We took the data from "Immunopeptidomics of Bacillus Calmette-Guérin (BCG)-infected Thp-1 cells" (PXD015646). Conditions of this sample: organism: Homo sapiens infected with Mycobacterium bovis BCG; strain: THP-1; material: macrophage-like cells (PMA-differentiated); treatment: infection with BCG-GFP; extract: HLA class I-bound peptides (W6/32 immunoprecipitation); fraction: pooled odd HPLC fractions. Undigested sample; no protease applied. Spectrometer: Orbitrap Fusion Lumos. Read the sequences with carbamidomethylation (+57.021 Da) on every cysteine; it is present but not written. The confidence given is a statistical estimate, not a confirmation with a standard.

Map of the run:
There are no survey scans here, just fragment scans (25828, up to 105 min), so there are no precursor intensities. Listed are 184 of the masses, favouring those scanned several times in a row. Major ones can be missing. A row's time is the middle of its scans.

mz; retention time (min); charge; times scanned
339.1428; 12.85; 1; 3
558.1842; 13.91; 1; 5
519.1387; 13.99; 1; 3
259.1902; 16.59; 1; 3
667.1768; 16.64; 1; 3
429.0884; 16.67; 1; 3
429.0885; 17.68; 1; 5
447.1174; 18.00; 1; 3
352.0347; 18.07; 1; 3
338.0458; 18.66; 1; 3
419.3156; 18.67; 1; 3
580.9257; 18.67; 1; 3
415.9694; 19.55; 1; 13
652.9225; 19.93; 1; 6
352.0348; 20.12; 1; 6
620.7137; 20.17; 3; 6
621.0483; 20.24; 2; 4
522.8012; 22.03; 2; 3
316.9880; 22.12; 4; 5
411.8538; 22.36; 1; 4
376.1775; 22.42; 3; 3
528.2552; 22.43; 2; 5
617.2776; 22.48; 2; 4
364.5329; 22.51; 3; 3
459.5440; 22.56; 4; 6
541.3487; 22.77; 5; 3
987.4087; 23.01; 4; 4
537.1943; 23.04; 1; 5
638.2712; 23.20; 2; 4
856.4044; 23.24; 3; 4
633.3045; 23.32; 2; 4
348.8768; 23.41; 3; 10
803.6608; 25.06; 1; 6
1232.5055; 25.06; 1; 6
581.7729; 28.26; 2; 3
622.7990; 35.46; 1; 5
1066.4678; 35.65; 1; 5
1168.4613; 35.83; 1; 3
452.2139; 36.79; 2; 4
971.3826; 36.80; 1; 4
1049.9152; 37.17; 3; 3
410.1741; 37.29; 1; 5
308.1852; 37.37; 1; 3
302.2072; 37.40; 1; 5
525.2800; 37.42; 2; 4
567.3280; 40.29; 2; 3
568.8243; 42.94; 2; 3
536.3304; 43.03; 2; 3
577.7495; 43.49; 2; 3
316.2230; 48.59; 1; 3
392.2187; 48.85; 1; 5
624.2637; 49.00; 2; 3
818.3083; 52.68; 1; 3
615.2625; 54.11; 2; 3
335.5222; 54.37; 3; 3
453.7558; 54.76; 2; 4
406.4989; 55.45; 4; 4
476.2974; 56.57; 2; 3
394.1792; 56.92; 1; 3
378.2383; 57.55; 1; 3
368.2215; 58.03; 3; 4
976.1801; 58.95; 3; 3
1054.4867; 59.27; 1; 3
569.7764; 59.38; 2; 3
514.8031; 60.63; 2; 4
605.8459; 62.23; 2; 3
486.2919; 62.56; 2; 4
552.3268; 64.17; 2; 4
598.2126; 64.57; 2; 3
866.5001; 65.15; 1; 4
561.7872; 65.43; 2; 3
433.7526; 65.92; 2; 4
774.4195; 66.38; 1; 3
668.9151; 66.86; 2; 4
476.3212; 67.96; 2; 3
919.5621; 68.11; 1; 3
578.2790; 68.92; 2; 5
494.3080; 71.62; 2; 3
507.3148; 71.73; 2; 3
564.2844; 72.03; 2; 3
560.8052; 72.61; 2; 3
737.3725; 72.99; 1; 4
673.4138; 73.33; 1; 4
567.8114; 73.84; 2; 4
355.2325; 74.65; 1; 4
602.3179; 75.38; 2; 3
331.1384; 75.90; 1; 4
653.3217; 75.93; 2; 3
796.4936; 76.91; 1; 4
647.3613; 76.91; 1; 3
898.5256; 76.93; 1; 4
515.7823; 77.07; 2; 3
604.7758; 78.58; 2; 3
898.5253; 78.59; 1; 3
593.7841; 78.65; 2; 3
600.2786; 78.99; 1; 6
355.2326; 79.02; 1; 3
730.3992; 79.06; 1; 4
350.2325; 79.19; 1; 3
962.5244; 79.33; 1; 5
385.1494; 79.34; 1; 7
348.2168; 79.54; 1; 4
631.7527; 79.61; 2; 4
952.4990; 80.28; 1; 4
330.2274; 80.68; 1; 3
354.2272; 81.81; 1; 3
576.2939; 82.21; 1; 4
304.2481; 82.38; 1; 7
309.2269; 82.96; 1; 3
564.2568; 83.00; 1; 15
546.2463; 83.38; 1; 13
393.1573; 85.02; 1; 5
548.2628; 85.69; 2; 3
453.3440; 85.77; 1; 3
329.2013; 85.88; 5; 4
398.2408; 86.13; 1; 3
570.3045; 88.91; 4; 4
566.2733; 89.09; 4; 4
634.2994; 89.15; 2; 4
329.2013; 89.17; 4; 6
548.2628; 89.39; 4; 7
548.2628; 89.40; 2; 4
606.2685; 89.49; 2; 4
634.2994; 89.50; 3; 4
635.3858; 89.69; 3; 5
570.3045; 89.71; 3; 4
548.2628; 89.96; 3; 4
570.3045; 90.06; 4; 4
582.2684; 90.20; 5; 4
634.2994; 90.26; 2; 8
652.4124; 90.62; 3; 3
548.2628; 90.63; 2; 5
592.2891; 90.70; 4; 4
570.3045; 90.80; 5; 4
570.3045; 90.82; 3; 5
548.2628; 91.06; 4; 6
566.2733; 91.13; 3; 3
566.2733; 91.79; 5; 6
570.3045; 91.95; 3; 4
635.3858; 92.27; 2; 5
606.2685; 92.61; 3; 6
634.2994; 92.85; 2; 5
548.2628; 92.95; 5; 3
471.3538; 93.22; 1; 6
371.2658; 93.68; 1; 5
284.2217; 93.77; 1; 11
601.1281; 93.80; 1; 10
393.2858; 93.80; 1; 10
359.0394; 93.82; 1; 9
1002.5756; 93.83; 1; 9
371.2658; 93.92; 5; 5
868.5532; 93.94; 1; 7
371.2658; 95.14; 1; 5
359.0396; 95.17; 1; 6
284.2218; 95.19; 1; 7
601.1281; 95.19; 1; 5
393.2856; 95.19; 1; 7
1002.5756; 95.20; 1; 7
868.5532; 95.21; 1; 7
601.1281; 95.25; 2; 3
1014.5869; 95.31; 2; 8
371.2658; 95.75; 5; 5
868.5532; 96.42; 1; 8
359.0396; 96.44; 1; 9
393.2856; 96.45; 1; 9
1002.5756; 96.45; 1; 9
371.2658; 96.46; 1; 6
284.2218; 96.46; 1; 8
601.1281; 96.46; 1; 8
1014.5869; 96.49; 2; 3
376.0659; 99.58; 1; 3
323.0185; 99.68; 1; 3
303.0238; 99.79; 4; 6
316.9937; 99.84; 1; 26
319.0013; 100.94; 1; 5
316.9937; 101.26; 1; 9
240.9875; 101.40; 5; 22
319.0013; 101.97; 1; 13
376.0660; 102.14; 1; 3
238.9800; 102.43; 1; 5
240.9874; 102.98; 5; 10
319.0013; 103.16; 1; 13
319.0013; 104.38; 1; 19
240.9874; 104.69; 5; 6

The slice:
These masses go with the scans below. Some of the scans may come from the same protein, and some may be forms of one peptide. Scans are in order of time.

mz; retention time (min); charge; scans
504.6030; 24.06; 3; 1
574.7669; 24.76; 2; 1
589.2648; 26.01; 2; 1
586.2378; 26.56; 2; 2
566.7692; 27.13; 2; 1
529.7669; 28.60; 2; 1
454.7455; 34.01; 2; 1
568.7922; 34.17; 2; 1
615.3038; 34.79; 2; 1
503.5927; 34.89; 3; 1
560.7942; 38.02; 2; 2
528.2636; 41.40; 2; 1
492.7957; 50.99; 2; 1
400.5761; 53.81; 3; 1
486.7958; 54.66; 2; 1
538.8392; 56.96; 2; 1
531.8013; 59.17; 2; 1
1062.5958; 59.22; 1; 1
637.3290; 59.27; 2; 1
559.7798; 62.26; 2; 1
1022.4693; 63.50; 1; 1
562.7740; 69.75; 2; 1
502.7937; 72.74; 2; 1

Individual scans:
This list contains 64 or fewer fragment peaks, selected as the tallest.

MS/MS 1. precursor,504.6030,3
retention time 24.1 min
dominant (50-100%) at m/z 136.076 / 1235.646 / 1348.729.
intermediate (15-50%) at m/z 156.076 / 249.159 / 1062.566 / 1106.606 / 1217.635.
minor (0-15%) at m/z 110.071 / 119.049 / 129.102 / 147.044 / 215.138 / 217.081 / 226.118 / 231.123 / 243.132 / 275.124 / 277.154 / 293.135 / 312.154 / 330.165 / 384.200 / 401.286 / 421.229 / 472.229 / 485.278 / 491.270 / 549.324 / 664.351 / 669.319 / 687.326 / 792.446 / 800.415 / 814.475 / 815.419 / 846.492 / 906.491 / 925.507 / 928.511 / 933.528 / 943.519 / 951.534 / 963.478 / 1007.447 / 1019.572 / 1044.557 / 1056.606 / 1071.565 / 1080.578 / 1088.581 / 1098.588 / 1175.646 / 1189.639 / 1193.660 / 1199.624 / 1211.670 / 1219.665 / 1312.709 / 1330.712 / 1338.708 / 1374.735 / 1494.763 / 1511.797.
Best candidate: YLESLNKDKKHH
How sure: very strong
From: NADH dehydrogenase [ubiquinone] 1 beta subcomplex subunit 3 (NDUFB3, O43676, Homo sapiens)
Assignments:
- 110.071: imm(H)
- 136.076: imm(Y)
- 156.076: y1
- 215.138: int LE-CO
- 217.081: int ES
- 243.132: int LE
- 249.159: a2
- 275.124: y2-H2O
- 277.154: b2
- 293.135: y2
- 312.154: int LES-H2O
- 330.165: int LES
- 421.229: y3
- 549.324: y4
- 664.351: y5
- 792.446: y6
- 906.491: y7
- 963.478: b8
- 1019.572: y8
- 1106.606: y9
- 1217.635: y10-H2O
- 1219.665: b10
- 1235.646: y10
- 1330.712: y11-H2O
- 1338.708: b11-H2O
- 1348.729: y11
- 1511.797: p

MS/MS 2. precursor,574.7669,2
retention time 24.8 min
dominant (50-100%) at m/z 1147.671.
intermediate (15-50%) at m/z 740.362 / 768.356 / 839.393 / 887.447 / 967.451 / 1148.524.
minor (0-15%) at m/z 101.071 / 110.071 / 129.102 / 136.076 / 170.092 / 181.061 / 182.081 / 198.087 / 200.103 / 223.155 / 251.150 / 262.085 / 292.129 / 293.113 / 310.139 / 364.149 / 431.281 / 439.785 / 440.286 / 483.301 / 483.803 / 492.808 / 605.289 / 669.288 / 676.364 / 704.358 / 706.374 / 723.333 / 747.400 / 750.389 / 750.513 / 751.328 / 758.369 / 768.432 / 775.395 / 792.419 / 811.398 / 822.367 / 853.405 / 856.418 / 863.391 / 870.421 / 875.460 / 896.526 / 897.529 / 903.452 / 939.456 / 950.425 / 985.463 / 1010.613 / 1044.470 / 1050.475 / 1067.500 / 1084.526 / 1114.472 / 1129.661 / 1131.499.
Best candidate: NM[+15.9949]HRNVAQY
How sure: very strong
From: [F-actin]-monooxygenase MICAL1 (MICAL1, Q8TDZ2, Homo sapiens)
Assignments:
- 101.071: imm(Q)
- 110.071: imm(H)
- 136.076: imm(Y)
- 182.081: y1
- 198.087: b2-CH4SO
- 262.085: b2
- 292.129: y2-H2O
- 293.113: y2-NH3
- 310.139: y2
- 364.149: y3-NH3
- 605.289: b5-CH4SO
- 669.288: b5
- 704.358: b6-CH4SO
- 740.362: a6
- 750.389: y6
- 751.328: b6-NH3
- 768.356: b6
- 775.395: b7-CH4SO
- 811.398: a7
- 822.367: b7-NH3
- 839.393: b7
- 870.421: y7-NH3
- 887.447: y7
- 903.452: b8-CH4SO
- 939.456: a8
- 950.425: b8-NH3
- 967.451: b8
- 1148.524: p

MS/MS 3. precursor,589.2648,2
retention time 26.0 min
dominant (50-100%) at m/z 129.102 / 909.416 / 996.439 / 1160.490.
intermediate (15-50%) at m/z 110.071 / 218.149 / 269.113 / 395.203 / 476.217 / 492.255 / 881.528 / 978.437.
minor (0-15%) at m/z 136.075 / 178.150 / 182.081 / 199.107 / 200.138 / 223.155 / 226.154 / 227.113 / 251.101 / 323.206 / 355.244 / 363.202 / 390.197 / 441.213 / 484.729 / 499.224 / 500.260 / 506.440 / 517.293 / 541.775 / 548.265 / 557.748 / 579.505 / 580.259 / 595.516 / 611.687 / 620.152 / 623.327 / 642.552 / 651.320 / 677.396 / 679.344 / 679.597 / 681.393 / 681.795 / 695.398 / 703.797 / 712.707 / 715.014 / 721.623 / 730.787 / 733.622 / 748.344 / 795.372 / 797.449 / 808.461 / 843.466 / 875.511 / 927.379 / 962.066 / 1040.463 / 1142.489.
Best candidate: HLRDESGNSY
How sure: very strong
From: Transcription factor NF-E2 45 kDa subunit (NFE2, Q16621, Homo sapiens)
Assignments:
- 110.071: imm(H)
- 136.075: imm(Y)
- 182.081: y1
- 223.155: a2
- 251.101: y2-H2O
- 269.113: y2
- 580.259: p-H2O 2+
- 623.327: a5
- 651.320: b5
- 795.372: b7
- 909.416: b8
- 927.379: y8
- 978.437: b9-H2O
- 996.439: b9
- 1040.463: y9

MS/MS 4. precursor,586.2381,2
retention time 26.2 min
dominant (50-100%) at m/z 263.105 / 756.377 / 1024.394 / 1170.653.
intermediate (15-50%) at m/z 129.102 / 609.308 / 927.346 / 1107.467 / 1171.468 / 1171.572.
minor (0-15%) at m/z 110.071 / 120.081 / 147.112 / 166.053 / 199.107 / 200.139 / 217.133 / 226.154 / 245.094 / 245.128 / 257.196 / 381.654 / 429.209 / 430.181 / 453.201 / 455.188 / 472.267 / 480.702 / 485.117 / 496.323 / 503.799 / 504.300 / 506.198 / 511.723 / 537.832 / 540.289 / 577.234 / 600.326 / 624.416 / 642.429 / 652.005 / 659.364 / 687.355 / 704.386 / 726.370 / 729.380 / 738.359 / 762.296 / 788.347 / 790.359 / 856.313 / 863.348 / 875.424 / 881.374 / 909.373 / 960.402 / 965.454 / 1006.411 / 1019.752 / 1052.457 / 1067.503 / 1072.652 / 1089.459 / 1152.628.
Best candidate: none found

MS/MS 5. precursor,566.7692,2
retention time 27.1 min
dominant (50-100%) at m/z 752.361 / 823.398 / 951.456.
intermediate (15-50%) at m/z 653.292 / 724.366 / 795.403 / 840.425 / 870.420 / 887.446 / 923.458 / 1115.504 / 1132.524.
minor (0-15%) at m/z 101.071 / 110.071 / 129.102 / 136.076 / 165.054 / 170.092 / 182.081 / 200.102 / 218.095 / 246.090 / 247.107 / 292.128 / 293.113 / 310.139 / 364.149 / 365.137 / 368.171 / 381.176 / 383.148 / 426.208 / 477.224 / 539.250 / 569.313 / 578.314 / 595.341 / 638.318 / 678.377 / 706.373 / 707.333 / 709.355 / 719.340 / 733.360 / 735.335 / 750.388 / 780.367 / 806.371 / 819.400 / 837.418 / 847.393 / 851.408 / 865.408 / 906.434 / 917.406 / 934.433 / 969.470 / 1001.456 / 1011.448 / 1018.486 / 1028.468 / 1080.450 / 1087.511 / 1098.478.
Against scan 2, this peptide measures about 16.00 Da lighter. The peaks in common include that scan's y1, y2, y6 and y7. Shifted by that mass: that scan's b2 to 246.090, b5 to 653.292, b6 to 752.361, b7 to 823.398, b8 to 951.456.
Best candidate: NMHRNVAQY
How sure: very strong
From: [F-actin]-monooxygenase MICAL1 (MICAL1, Q8TDZ2, Homo sapiens)
Assignments:
- 101.071: imm(Q)
- 110.071: imm(H)
- 136.076: imm(Y)
- 182.081: y1
- 200.102: int AQ
- 218.095: a2
- 246.090: b2
- 292.128: y2-H2O
- 293.113: y2-NH3
- 310.139: y2
- 364.149: y3-NH3
- 365.137: b3-H2O
- 368.171: b6-NH3 2+
- 381.176: y3
- 383.148: b3
- 539.250: b4
- 653.292: b5
- 724.366: a6
- 733.360: y6-NH3
- 735.335: b6-NH3
- 750.388: y6
- 752.361: b6
- 795.403: a7
- 806.371: b7-NH3
- 823.398: b7
- 870.420: y7-NH3
- 887.446: y7
- 923.458: a8
- 934.433: b8-NH3
- 951.456: b8
- 1001.456: y8-NH3
- 1018.486: y8
- 1132.524: p

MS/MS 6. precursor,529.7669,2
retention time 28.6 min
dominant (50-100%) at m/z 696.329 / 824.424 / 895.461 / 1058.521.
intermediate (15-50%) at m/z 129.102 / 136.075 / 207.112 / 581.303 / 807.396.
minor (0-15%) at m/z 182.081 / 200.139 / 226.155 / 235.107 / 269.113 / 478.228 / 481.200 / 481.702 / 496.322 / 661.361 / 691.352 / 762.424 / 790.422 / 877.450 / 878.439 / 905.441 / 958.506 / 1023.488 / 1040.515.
Best candidate: YAKDGRVSY
How sure: very strong
From: DNA-directed RNA polymerase, mitochondrial (POLRMT, O00411, Homo sapiens)
Assignments:
- 136.075: imm(Y)
- 182.081: y1
- 200.139: int AK
- 207.112: a2
- 235.107: b2
- 269.113: y2
- 478.228: b4
- 581.303: y5
- 691.352: b6
- 696.329: y6
- 762.424: a7
- 790.422: b7
- 807.396: y7-NH3
- 824.424: y7
- 877.450: b8
- 878.439: y8-NH3
- 895.461: y8
- 1058.521: p

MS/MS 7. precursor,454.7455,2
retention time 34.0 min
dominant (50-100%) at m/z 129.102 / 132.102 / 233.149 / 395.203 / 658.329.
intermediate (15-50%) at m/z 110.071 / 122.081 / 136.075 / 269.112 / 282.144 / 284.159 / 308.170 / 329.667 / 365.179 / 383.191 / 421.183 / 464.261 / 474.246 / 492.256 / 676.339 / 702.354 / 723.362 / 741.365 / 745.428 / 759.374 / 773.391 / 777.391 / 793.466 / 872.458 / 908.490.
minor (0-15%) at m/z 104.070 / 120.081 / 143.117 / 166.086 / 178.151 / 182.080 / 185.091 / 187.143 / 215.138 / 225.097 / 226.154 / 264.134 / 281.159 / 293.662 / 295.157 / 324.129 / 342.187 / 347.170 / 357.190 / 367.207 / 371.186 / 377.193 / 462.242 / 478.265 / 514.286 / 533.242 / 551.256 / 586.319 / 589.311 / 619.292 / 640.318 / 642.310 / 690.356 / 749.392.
Best candidate: VAHSPPSTL
How sure: very strong
From: Lamin-B2 (LMNB2, Q03252, Homo sapiens)
Assignments:
- 110.071: imm(H)
- 132.102: y1
- 143.117: a2
- 185.091: int SP
- 215.138: y2-H2O
- 225.097: int HS
- 233.149: y2
- 264.134: int SPP-H2O
- 282.144: int SPP
- 295.157: b6 2+
- 308.170: b3
- 329.667: b7-H2O 2+
- 367.207: a4
- 377.193: b4-H2O
- 383.191: int PPST
- 395.203: b4
- 464.261: a5
- 474.246: b5-H2O
- 492.256: b5
- 514.286: y5
- 589.311: b6
- 658.329: b7-H2O
- 676.339: b7
- 749.392: a8
- 759.374: b8-H2O
- 777.391: b8

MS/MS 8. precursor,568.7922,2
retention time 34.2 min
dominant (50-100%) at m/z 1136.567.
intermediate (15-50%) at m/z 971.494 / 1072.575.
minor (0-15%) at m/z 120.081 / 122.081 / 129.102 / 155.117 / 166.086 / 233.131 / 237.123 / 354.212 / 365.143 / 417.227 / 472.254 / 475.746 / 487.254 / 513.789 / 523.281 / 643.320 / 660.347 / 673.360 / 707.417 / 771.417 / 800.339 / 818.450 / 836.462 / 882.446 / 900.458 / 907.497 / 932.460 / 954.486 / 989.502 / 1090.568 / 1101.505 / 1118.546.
Best candidate: M[+15.9949]LRPEKEAF
How sure: very strong
From: General transcription factor 3C polypeptide 5 (GTF3C5, Q9Y5Q8, Homo sapiens)
Assignments:
- 120.081: imm(F)
- 166.086: y1
- 233.131: a2
- 237.123: y2
- 417.227: b3
- 643.320: b5
- 707.417: b6-CH4SO
- 771.417: b6
- 836.462: b7-CH4SO
- 882.446: b7-H2O
- 900.458: b7
- 907.497: b8-CH4SO
- 971.494: b8
- 1136.567: p

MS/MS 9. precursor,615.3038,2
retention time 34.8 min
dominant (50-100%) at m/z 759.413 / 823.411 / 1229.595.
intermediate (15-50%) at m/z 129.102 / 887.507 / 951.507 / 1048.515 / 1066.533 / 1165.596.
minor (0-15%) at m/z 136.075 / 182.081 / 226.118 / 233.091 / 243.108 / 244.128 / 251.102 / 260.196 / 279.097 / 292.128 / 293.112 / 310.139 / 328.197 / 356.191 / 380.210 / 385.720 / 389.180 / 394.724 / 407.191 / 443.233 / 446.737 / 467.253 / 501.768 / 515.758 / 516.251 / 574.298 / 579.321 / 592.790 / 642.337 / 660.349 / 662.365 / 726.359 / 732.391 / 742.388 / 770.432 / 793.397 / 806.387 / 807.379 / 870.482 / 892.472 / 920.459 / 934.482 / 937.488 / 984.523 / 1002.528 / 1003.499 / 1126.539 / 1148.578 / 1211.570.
Best candidate: YDKPM[+15.9949]RIQY
How sure: very strong
From: U1 small nuclear ribonucleoprotein A (SNRPA, P09012, Homo sapiens)
Assignments:
- 136.075: imm(Y)
- 182.081: y1
- 244.128: int DK
- 251.102: a2
- 279.097: b2
- 292.128: y2-H2O
- 293.112: y2-NH3
- 310.139: y2
- 389.180: b3-H2O
- 407.191: b3
- 515.758: b8-H2O 2+
- 516.251: b8-NH3 2+
- 579.321: y4
- 642.337: int PM[+15.9949]RIQ
- 662.365: y5-CH4SO
- 726.359: y5
- 759.413: y6-CH4SO
- 806.387: y6-NH3
- 807.379: b6
- 823.411: y6
- 887.507: y7-CH4SO
- 892.472: a7
- 920.459: b7
- 934.482: y7-NH3
- 951.507: y7
- 984.523: b8-CH4SO
- 1002.528: y8-CH4SO
- 1048.515: b8
- 1066.533: y8
- 1229.595: p

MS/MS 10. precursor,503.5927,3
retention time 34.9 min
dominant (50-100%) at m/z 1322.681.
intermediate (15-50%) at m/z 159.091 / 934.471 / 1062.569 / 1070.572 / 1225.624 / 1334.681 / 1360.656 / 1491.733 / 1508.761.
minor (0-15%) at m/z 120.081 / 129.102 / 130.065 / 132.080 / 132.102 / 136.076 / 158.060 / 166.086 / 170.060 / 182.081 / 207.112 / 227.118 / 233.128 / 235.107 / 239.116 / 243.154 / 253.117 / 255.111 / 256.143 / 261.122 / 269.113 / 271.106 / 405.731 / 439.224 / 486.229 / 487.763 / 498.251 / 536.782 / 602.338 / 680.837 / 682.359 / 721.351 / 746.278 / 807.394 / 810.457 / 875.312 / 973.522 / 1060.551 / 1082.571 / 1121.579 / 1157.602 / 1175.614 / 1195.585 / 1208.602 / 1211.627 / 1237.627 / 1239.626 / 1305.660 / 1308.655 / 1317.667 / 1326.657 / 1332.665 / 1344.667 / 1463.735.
Best candidate: WPYKGRPENKSF
How sure: very strong
From: Deoxynucleoside triphosphate triphosphohydrolase SAMHD1 (SAMHD1, Q9Y3Z3, Homo sapiens)
Assignments:
- 120.081: imm(F)
- 136.076: imm(Y)
- 159.091: imm(W)
- 166.086: y1
- 233.128: int PY-CO
- 235.107: y2-H2O
- 253.117: y2
- 256.143: a2
- 261.122: int PY
- 439.224: y7 2+
- 602.338: int PYKGR
- 721.351: y6
- 934.471: y8
- 1062.569: y9
- 1208.602: y10-NH3
- 1225.624: y10
- 1239.626: b10-NH3
- 1305.660: y11-NH3
- 1322.681: y11
- 1326.657: b11-NH3
- 1508.761: p

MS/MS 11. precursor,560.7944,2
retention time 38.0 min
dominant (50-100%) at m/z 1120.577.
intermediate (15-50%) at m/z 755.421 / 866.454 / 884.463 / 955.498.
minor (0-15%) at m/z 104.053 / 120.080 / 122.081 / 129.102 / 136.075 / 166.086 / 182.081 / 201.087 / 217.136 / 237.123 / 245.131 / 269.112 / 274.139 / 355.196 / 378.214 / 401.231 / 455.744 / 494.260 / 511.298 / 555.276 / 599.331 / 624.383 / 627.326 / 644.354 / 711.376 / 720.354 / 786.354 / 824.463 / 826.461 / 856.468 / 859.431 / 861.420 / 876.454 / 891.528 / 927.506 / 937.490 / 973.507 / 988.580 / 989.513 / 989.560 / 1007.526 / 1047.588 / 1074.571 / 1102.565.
Against scan 8, the neutral mass is about 16.00 Da lighter. Recurring here: that scan's y1 and y2. Shifted by that mass: scan 8's b3 to 401.231, b5 to 627.326, b6 to 755.421, b7 to 884.463, b8 to 955.498.
Best candidate: MLRPEKEAF
How sure: very strong
From: General transcription factor 3C polypeptide 5 (GTF3C5, Q9Y5Q8, Homo sapiens)
Assignments:
- 104.053: imm(M)
- 120.080: imm(F)
- 166.086: y1
- 201.087: int EA
- 217.136: a2
- 237.123: y2
- 245.131: b2
- 355.196: int PEK
- 378.214: b6 2+
- 401.231: b3
- 494.260: y4
- 511.298: int RPEK
- 555.276: int PEKEA
- 599.331: a5
- 627.326: b5
- 720.354: y6
- 755.421: b6
- 856.468: a7
- 859.431: y7-NH3
- 866.454: b7-H2O
- 876.454: y7
- 884.463: b7
- 927.506: a8
- 937.490: b8-H2O
- 955.498: b8
- 1120.577: p

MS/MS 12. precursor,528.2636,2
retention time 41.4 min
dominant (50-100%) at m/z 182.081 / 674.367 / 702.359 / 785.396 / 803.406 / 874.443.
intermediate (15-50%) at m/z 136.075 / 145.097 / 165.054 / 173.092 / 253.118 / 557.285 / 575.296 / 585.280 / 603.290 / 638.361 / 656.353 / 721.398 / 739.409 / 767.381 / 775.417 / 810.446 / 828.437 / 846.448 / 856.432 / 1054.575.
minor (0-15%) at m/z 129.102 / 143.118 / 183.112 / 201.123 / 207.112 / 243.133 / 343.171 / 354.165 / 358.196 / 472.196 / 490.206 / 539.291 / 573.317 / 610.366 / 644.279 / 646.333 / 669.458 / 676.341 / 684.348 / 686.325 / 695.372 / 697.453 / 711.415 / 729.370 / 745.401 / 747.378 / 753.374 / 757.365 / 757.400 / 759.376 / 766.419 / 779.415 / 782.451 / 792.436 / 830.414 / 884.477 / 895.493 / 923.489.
Best candidate: EGRM[+15.9949]IVTAY
How sure: very strong
From: Transcriptional adapter 1 (TADA1, Q96BN2, Homo sapiens)
Assignments:
- 136.075: imm(Y)
- 145.097: int TA-CO
- 173.092: int TA
- 182.081: y1
- 183.112: int VT-H2O
- 201.123: int VT
- 253.118: y2
- 343.171: b3
- 354.165: y3
- 472.196: b4-H2O
- 490.206: b4
- 539.291: b5-CH4SO
- 575.296: a5
- 585.280: b5-H2O
- 603.290: b5
- 638.361: b6-CH4SO
- 674.367: a6
- 684.348: b6-H2O
- 702.359: b6
- 739.409: b7-CH4SO
- 785.396: b7-H2O
- 803.406: b7
- 810.446: b8-CH4SO
- 846.448: a8
- 856.432: b8-H2O
- 874.443: b8

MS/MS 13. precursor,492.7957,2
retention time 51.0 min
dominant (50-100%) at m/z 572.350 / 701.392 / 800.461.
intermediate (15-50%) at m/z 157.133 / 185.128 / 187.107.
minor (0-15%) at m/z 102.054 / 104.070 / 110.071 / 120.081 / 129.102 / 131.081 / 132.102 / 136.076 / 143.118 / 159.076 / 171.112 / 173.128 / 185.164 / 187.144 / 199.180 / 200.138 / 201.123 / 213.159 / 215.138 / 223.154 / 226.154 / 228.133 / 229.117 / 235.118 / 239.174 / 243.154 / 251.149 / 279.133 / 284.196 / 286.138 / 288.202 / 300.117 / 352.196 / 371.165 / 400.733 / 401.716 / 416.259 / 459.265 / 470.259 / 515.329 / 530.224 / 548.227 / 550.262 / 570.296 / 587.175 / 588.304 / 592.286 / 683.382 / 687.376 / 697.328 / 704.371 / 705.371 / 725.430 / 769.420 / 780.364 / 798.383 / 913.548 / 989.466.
Best candidate: ALVEGVQRL
How sure: very strong
From: Phospholipid-transporting ATPase IH (ATP11A, P98196, Homo sapiens)
Assignments:
- 102.054: imm(E)
- 132.102: y1
- 157.133: a2
- 185.128: b2
- 185.164: int LV-CO
- 200.138: int VQ-CO
- 201.123: int VE-CO
- 213.159: int LV
- 228.133: int VQ
- 229.117: int VE
- 284.196: b3
- 286.138: int VEG
- 288.202: y2
- 400.733: y7 2+
- 416.259: y3
- 470.259: b5
- 515.329: y4
- 572.350: y5
- 683.382: y6-H2O
- 701.392: y6
- 800.461: y7
- 913.548: y8

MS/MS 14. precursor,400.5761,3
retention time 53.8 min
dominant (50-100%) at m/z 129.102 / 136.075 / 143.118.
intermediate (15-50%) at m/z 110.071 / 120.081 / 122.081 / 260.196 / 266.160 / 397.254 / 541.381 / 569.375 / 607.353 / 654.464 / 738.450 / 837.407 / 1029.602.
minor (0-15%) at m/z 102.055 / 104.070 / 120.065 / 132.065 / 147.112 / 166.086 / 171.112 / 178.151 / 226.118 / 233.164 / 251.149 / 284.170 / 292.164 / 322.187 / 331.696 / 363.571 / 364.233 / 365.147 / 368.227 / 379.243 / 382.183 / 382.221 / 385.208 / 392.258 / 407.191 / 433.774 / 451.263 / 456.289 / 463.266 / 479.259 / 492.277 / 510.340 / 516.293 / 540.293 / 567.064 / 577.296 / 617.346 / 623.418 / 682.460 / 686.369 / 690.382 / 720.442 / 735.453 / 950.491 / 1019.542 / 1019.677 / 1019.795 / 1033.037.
Best candidate: GLYKDLLHKI
How sure: very strong
From: Sodium-dependent phosphate transporter 2 (SLC20A2, Q08357, Homo sapiens)
Assignments:
- 110.071: imm(H)
- 136.075: imm(Y)
- 143.118: a2
- 171.112: b2
- 260.196: y2
- 364.233: int LLH
- 379.243: y3-H2O
- 397.254: y3
- 407.191: int YKD
- 433.774: y7 2+
- 479.259: int DLLH
- 510.340: y4
- 577.296: b5
- 623.418: y5
- 690.382: b6
- 720.442: y6-H2O
- 738.450: y6
- 1029.602: y8

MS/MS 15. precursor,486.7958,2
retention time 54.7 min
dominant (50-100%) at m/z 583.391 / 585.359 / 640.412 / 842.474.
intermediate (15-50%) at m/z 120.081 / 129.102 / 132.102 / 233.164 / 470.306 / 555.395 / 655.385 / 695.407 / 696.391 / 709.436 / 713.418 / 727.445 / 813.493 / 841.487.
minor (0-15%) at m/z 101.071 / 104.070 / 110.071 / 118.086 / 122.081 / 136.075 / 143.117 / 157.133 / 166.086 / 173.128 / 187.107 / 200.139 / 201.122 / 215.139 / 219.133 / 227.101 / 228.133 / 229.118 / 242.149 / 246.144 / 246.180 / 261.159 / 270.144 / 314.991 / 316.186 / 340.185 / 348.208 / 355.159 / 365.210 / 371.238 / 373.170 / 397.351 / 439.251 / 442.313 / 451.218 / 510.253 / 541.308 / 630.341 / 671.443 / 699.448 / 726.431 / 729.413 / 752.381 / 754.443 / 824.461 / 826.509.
Best candidate: TLRVLSGDL-[-0.9840]
How sure: moderate
Next best: TLRVLGSDL-[-0.9840], very weak
The order of two neighbouring residues is in doubt.
From: Phosphoenolpyruvate carboxykinase [GTP], mitochondrial (PCK2, Q16822, Homo sapiens), if the peptide is right
Assignments for the leading candidate:
- 215.139: b2
- 228.133: y2-H2O
- 246.144: y2
- 371.238: b3
- 373.170: int LSGD
- 442.313: a4
- 470.306: b4
- 555.395: a5
- 583.391: b5
- 699.448: a7
- 709.436: b7-H2O
- 727.445: b7
- 824.461: b8-H2O
- 842.474: b8

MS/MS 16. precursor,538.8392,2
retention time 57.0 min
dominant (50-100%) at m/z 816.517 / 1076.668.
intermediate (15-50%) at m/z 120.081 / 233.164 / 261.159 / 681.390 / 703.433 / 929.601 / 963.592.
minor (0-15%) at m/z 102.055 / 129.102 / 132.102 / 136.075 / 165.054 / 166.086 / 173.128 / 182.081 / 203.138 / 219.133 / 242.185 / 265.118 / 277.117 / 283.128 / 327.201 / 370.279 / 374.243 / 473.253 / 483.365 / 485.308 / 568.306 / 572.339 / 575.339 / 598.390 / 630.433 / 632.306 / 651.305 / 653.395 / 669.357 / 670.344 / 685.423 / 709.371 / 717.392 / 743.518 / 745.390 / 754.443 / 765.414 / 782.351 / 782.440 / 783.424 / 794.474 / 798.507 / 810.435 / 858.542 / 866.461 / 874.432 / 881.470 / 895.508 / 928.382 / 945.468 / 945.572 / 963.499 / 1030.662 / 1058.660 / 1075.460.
Best candidate: FILKKLDSI
How sure: very strong
From: Mitochondrial import receptor subunit TOM5 homolog (TOMM5, Q8N4H5, Homo sapiens)
Assignments:
- 120.081: imm(F)
- 132.102: y1
- 219.133: y2
- 233.164: a2
- 242.185: int LK
- 261.159: b2
- 370.279: int LKK
- 374.243: b3
- 483.365: int ILKK
- 485.308: b4-NH3
- 575.339: y5
- 630.433: b5
- 685.423: y6-H2O
- 703.433: y6
- 743.518: b6
- 798.507: y7-H2O
- 816.517: y7
- 858.542: b7
- 929.601: y8
- 945.572: b8
- 1076.668: p
Another precursor seems to contribute: LPKNDLITY, 2+, precursor 538.80. Ions: y1 182.081, y2 283.128, b5 568.306, b6 681.390, b7 794.474, y7 866.461

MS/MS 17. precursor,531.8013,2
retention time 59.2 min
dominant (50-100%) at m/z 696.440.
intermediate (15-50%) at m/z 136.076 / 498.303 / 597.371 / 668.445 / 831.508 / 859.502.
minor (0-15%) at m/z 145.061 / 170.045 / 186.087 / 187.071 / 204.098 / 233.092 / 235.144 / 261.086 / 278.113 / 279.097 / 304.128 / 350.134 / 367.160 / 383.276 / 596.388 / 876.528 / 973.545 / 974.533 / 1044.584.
Best candidate: RIIDVVYNA
How sure: very strong
From: Small ribosomal subunit protein eS8 (RPS8, P62241, Homo sapiens)
Assignments:
- 136.076: imm(Y)
- 186.087: y2-H2O
- 187.071: y2-NH3
- 204.098: y2
- 278.113: int YN
- 350.134: y3-NH3
- 367.160: y3
- 383.276: b3
- 498.303: b4
- 597.371: b5
- 668.445: a6
- 696.440: b6
- 831.508: a7
- 859.502: b7
- 973.545: b8

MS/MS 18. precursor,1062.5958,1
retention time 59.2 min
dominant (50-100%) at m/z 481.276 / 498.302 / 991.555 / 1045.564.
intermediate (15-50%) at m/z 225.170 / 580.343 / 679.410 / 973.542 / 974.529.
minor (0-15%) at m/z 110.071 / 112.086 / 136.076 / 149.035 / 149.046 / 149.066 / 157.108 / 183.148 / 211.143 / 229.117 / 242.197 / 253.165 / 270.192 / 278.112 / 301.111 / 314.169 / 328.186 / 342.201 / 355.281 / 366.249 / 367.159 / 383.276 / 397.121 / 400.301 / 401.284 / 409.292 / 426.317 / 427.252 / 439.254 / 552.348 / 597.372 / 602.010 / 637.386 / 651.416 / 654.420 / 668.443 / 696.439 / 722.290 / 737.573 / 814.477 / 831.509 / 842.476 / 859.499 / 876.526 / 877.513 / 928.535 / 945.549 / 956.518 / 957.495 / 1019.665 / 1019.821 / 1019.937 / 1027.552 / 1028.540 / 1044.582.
Same neutral mass as scan 17, at another charge and at about the same time. The peaks in common include that scan's b3, b4, b5, b6, b7, b8 and y3.
Best candidate: RIIDVVYNA
How sure: very strong
From: Small ribosomal subunit protein eS8 (RPS8, P62241, Homo sapiens)
Assignments:
- 112.086: imm(R-NH3)
- 136.076: imm(Y)
- 229.117: int ID
- 242.197: a2
- 270.192: b2
- 278.112: int YN
- 314.169: int DVV
- 328.186: int IDV
- 342.201: int IID
- 355.281: a3
- 367.159: y3
- 383.276: b3
- 427.252: int IDVV
- 481.276: b4-NH3
- 498.302: b4
- 580.343: b5-NH3
- 597.372: b5
- 668.443: a6
- 679.410: b6-NH3
- 696.439: b6
- 831.509: a7
- 842.476: b7-NH3
- 859.499: b7
- 945.549: a8
- 956.518: b8-NH3
- 973.542: b8
- 1044.582: p-H2O
- 1045.564: p-NH3

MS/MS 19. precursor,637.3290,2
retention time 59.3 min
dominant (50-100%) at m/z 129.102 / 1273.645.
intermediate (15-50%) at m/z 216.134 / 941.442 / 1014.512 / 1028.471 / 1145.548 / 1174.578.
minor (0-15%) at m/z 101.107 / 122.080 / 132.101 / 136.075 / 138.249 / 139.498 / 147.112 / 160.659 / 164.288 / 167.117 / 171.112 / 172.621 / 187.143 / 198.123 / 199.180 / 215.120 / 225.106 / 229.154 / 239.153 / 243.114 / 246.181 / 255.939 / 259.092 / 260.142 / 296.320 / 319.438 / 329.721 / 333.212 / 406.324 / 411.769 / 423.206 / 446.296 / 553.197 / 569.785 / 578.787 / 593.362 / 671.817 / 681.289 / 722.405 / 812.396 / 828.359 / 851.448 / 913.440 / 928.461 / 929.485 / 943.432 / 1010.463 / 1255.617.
Best candidate: KMYEEFLSKV
How sure: very strong
From: cAMP-dependent protein kinase type I-alpha regulatory subunit (PRKAR1A, P10644, Homo sapiens) (or a close relative)
Assignments:
- 101.107: a1
- 136.075: imm(Y)
- 198.123: int SK-H2O
- 216.134: int SK
- 229.154: y2-NH3
- 243.114: b2-NH3
- 246.181: y2
- 259.092: int EE
- 260.142: b2
- 333.212: y3
- 423.206: b3
- 446.296: y4
- 553.197: int MYEE
- 569.785: b9-H2O 2+
- 578.787: b9 2+
- 593.362: y5
- 681.289: b5
- 722.405: y6
- 828.359: b6
- 851.448: y7
- 913.440: a7
- 941.442: b7
- 1010.463: b8-H2O
- 1014.512: y8
- 1028.471: b8
- 1145.548: y9
- 1273.645: p

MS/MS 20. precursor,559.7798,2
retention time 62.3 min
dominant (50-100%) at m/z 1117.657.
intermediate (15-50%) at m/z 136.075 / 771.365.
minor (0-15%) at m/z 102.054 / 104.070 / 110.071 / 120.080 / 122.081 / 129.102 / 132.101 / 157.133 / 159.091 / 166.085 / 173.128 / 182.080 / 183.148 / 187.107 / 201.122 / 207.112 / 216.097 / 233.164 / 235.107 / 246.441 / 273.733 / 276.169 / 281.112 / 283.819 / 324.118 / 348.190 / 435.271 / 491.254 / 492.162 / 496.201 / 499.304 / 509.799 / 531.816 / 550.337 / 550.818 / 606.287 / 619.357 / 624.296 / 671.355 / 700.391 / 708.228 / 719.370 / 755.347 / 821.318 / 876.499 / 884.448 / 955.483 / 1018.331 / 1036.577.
Best candidate: YAIFKSQDF
How sure: very strong
From: Protein ARV1 (ARV1, Q9H2C2, Homo sapiens)
Assignments:
- 120.080: imm(F)
- 136.075: imm(Y)
- 166.085: y1
- 207.112: a2
- 235.107: b2
- 281.112: y2
- 348.190: b3
- 496.201: y4
- 606.287: y5-H2O
- 624.296: y5
- 771.365: y6
- 884.448: y7
- 955.483: y8

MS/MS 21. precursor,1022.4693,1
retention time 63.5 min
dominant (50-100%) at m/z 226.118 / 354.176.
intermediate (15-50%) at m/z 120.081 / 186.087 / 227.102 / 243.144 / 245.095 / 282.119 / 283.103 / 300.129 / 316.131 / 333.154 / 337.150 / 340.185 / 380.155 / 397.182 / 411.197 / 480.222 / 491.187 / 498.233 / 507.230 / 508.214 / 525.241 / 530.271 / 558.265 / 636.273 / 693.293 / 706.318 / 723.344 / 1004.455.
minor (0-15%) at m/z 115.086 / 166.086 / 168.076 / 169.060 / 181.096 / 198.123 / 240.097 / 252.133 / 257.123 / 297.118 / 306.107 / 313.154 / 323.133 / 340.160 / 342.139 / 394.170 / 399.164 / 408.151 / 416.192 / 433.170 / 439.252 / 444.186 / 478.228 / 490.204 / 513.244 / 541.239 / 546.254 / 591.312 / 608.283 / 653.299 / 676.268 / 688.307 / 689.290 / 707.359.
Best candidate: QGNPQQGFF
How sure: very strong
From: Mitochondrial inner membrane protease ATP23 homolog (ATP23, Q9Y6H3, Homo sapiens)
Assignments:
- 120.081: imm(F)
- 166.086: y1
- 186.087: b2
- 300.129: b3
- 313.154: y2
- 333.154: int QGF
- 340.160: int NPQ
- 354.176: int PQQ
- 380.155: b4-NH3
- 397.182: b4
- 411.197: int PQQG
- 480.222: y4-H2O
- 498.233: y4
- 507.230: b5-H2O
- 508.214: b5-NH3
- 525.241: b5
- 558.265: int PQQGF
- 636.273: b6-NH3
- 653.299: b6
- 693.293: b7-NH3
- 706.318: y6-NH3
- 723.344: y6
- 1004.455: p-H2O

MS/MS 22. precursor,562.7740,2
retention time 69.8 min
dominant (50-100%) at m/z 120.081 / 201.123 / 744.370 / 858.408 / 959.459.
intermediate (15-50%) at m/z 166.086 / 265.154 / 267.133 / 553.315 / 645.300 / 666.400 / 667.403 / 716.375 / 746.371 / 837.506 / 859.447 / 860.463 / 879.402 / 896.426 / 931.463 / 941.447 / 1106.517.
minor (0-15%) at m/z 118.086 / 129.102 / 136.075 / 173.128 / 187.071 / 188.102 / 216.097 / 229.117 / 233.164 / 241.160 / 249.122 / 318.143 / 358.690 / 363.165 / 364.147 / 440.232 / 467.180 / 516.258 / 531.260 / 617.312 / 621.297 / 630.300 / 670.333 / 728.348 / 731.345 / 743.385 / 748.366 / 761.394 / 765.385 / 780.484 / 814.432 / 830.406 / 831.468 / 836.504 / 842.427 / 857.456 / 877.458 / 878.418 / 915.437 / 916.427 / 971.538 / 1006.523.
Best candidate: DLMREVNTF
How sure: very strong
From: Deoxyguanosine kinase, mitochondrial (DGUOK, Q16854, Homo sapiens)
Assignments:
- 120.081: imm(F)
- 166.086: y1
- 188.102: int NT-CO
- 201.123: a2
- 216.097: int NT
- 229.117: b2
- 249.122: y2-H2O
- 267.133: y2
- 363.165: y3-H2O
- 364.147: y3-NH3
- 516.258: b4
- 645.300: b5
- 716.375: a6
- 744.370: b6
- 748.366: y6-NH3
- 765.385: y6
- 858.408: b7
- 878.418: y7-H2O
- 879.402: y7-NH3
- 896.426: y7
- 931.463: a8
- 941.447: b8-H2O
- 959.459: b8

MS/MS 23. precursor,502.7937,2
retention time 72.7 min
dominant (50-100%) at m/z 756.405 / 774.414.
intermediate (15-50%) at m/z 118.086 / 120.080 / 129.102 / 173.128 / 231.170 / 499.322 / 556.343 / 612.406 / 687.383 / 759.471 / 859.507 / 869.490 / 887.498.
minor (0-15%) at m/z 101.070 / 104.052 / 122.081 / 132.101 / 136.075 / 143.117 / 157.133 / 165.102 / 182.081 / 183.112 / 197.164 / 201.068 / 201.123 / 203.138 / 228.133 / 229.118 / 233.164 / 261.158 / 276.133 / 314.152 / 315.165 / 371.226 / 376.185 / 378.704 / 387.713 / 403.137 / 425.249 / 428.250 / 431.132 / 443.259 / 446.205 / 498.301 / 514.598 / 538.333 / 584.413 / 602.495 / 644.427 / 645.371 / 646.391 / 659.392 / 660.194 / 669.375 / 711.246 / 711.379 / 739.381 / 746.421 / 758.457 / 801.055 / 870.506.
Best candidate: KLNSLMSLV
How sure: very strong
From: 26S proteasome non-ATPase regulatory subunit 12 (PSMD12, O00232, Homo sapiens)
Assignments:
- 104.052: imm(M)
- 118.086: y1
- 173.128: int SL-CO
- 183.112: int SL-H2O
- 201.123: int SL
- 228.133: int LN
- 231.170: y2
- 315.165: int LNS
- 378.704: b7-H2O 2+
- 387.713: b7 2+
- 425.249: b4-H2O
- 428.250: int LNSL
- 443.259: b4
- 446.205: int NSLM
- 538.333: b5-H2O
- 556.343: b5
- 659.392: a6
- 669.375: b6-H2O
- 687.383: b6
- 746.421: a7
- 756.405: b7-H2O
- 774.414: b7
- 859.507: a8
- 869.490: b8-H2O
- 887.498: b8

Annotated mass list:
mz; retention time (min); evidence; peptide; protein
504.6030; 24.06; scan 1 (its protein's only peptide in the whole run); YLESLNKDKKHH; NDUFB3 (rests on one peptide)
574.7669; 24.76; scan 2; NM[+15.9949]HRNVAQY; MICAL1
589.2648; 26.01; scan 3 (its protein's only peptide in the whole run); HLRDESGNSY; NFE2 (rests on one peptide)
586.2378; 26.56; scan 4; unknown; -
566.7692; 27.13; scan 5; NMHRNVAQY; MICAL1
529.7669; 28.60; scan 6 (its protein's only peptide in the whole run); YAKDGRVSY; POLRMT (rests on one peptide)
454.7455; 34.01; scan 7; VAHSPPSTL; LMNB2
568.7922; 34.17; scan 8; M[+15.9949]LRPEKEAF; GTF3C5
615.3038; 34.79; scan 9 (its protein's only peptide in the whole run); YDKPM[+15.9949]RIQY; SNRPA (rests on one peptide)
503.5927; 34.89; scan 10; WPYKGRPENKSF; SAMHD1
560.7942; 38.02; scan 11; MLRPEKEAF; GTF3C5
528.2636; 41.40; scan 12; EGRM[+15.9949]IVTAY; TADA1
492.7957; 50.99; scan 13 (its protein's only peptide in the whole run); ALVEGVQRL; ATP11A (rests on one peptide)
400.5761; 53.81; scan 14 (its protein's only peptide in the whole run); GLYKDLLHKI; SLC20A2 (rests on one peptide)
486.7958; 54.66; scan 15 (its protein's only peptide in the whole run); TLRVLSGDL-[-0.9840] (uncertain); PCK2, if the peptide is right (rests on one peptide)
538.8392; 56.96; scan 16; FILKKLDSI; TOMM5
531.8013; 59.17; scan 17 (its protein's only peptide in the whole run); RIIDVVYNA; RPS8 (rests on one peptide)
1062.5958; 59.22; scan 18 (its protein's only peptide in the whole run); RIIDVVYNA; RPS8 (rests on one peptide)
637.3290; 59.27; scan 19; KMYEEFLSKV; PRKAR1A (or a close relative)
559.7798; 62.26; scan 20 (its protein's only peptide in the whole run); YAIFKSQDF; ARV1 (rests on one peptide)
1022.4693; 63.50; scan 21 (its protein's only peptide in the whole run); QGNPQQGFF; ATP23 (rests on one peptide)
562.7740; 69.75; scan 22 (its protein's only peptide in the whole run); DLMREVNTF; DGUOK (rests on one peptide)
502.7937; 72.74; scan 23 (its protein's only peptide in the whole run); KLNSLMSLV; PSMD12 (rests on one peptide)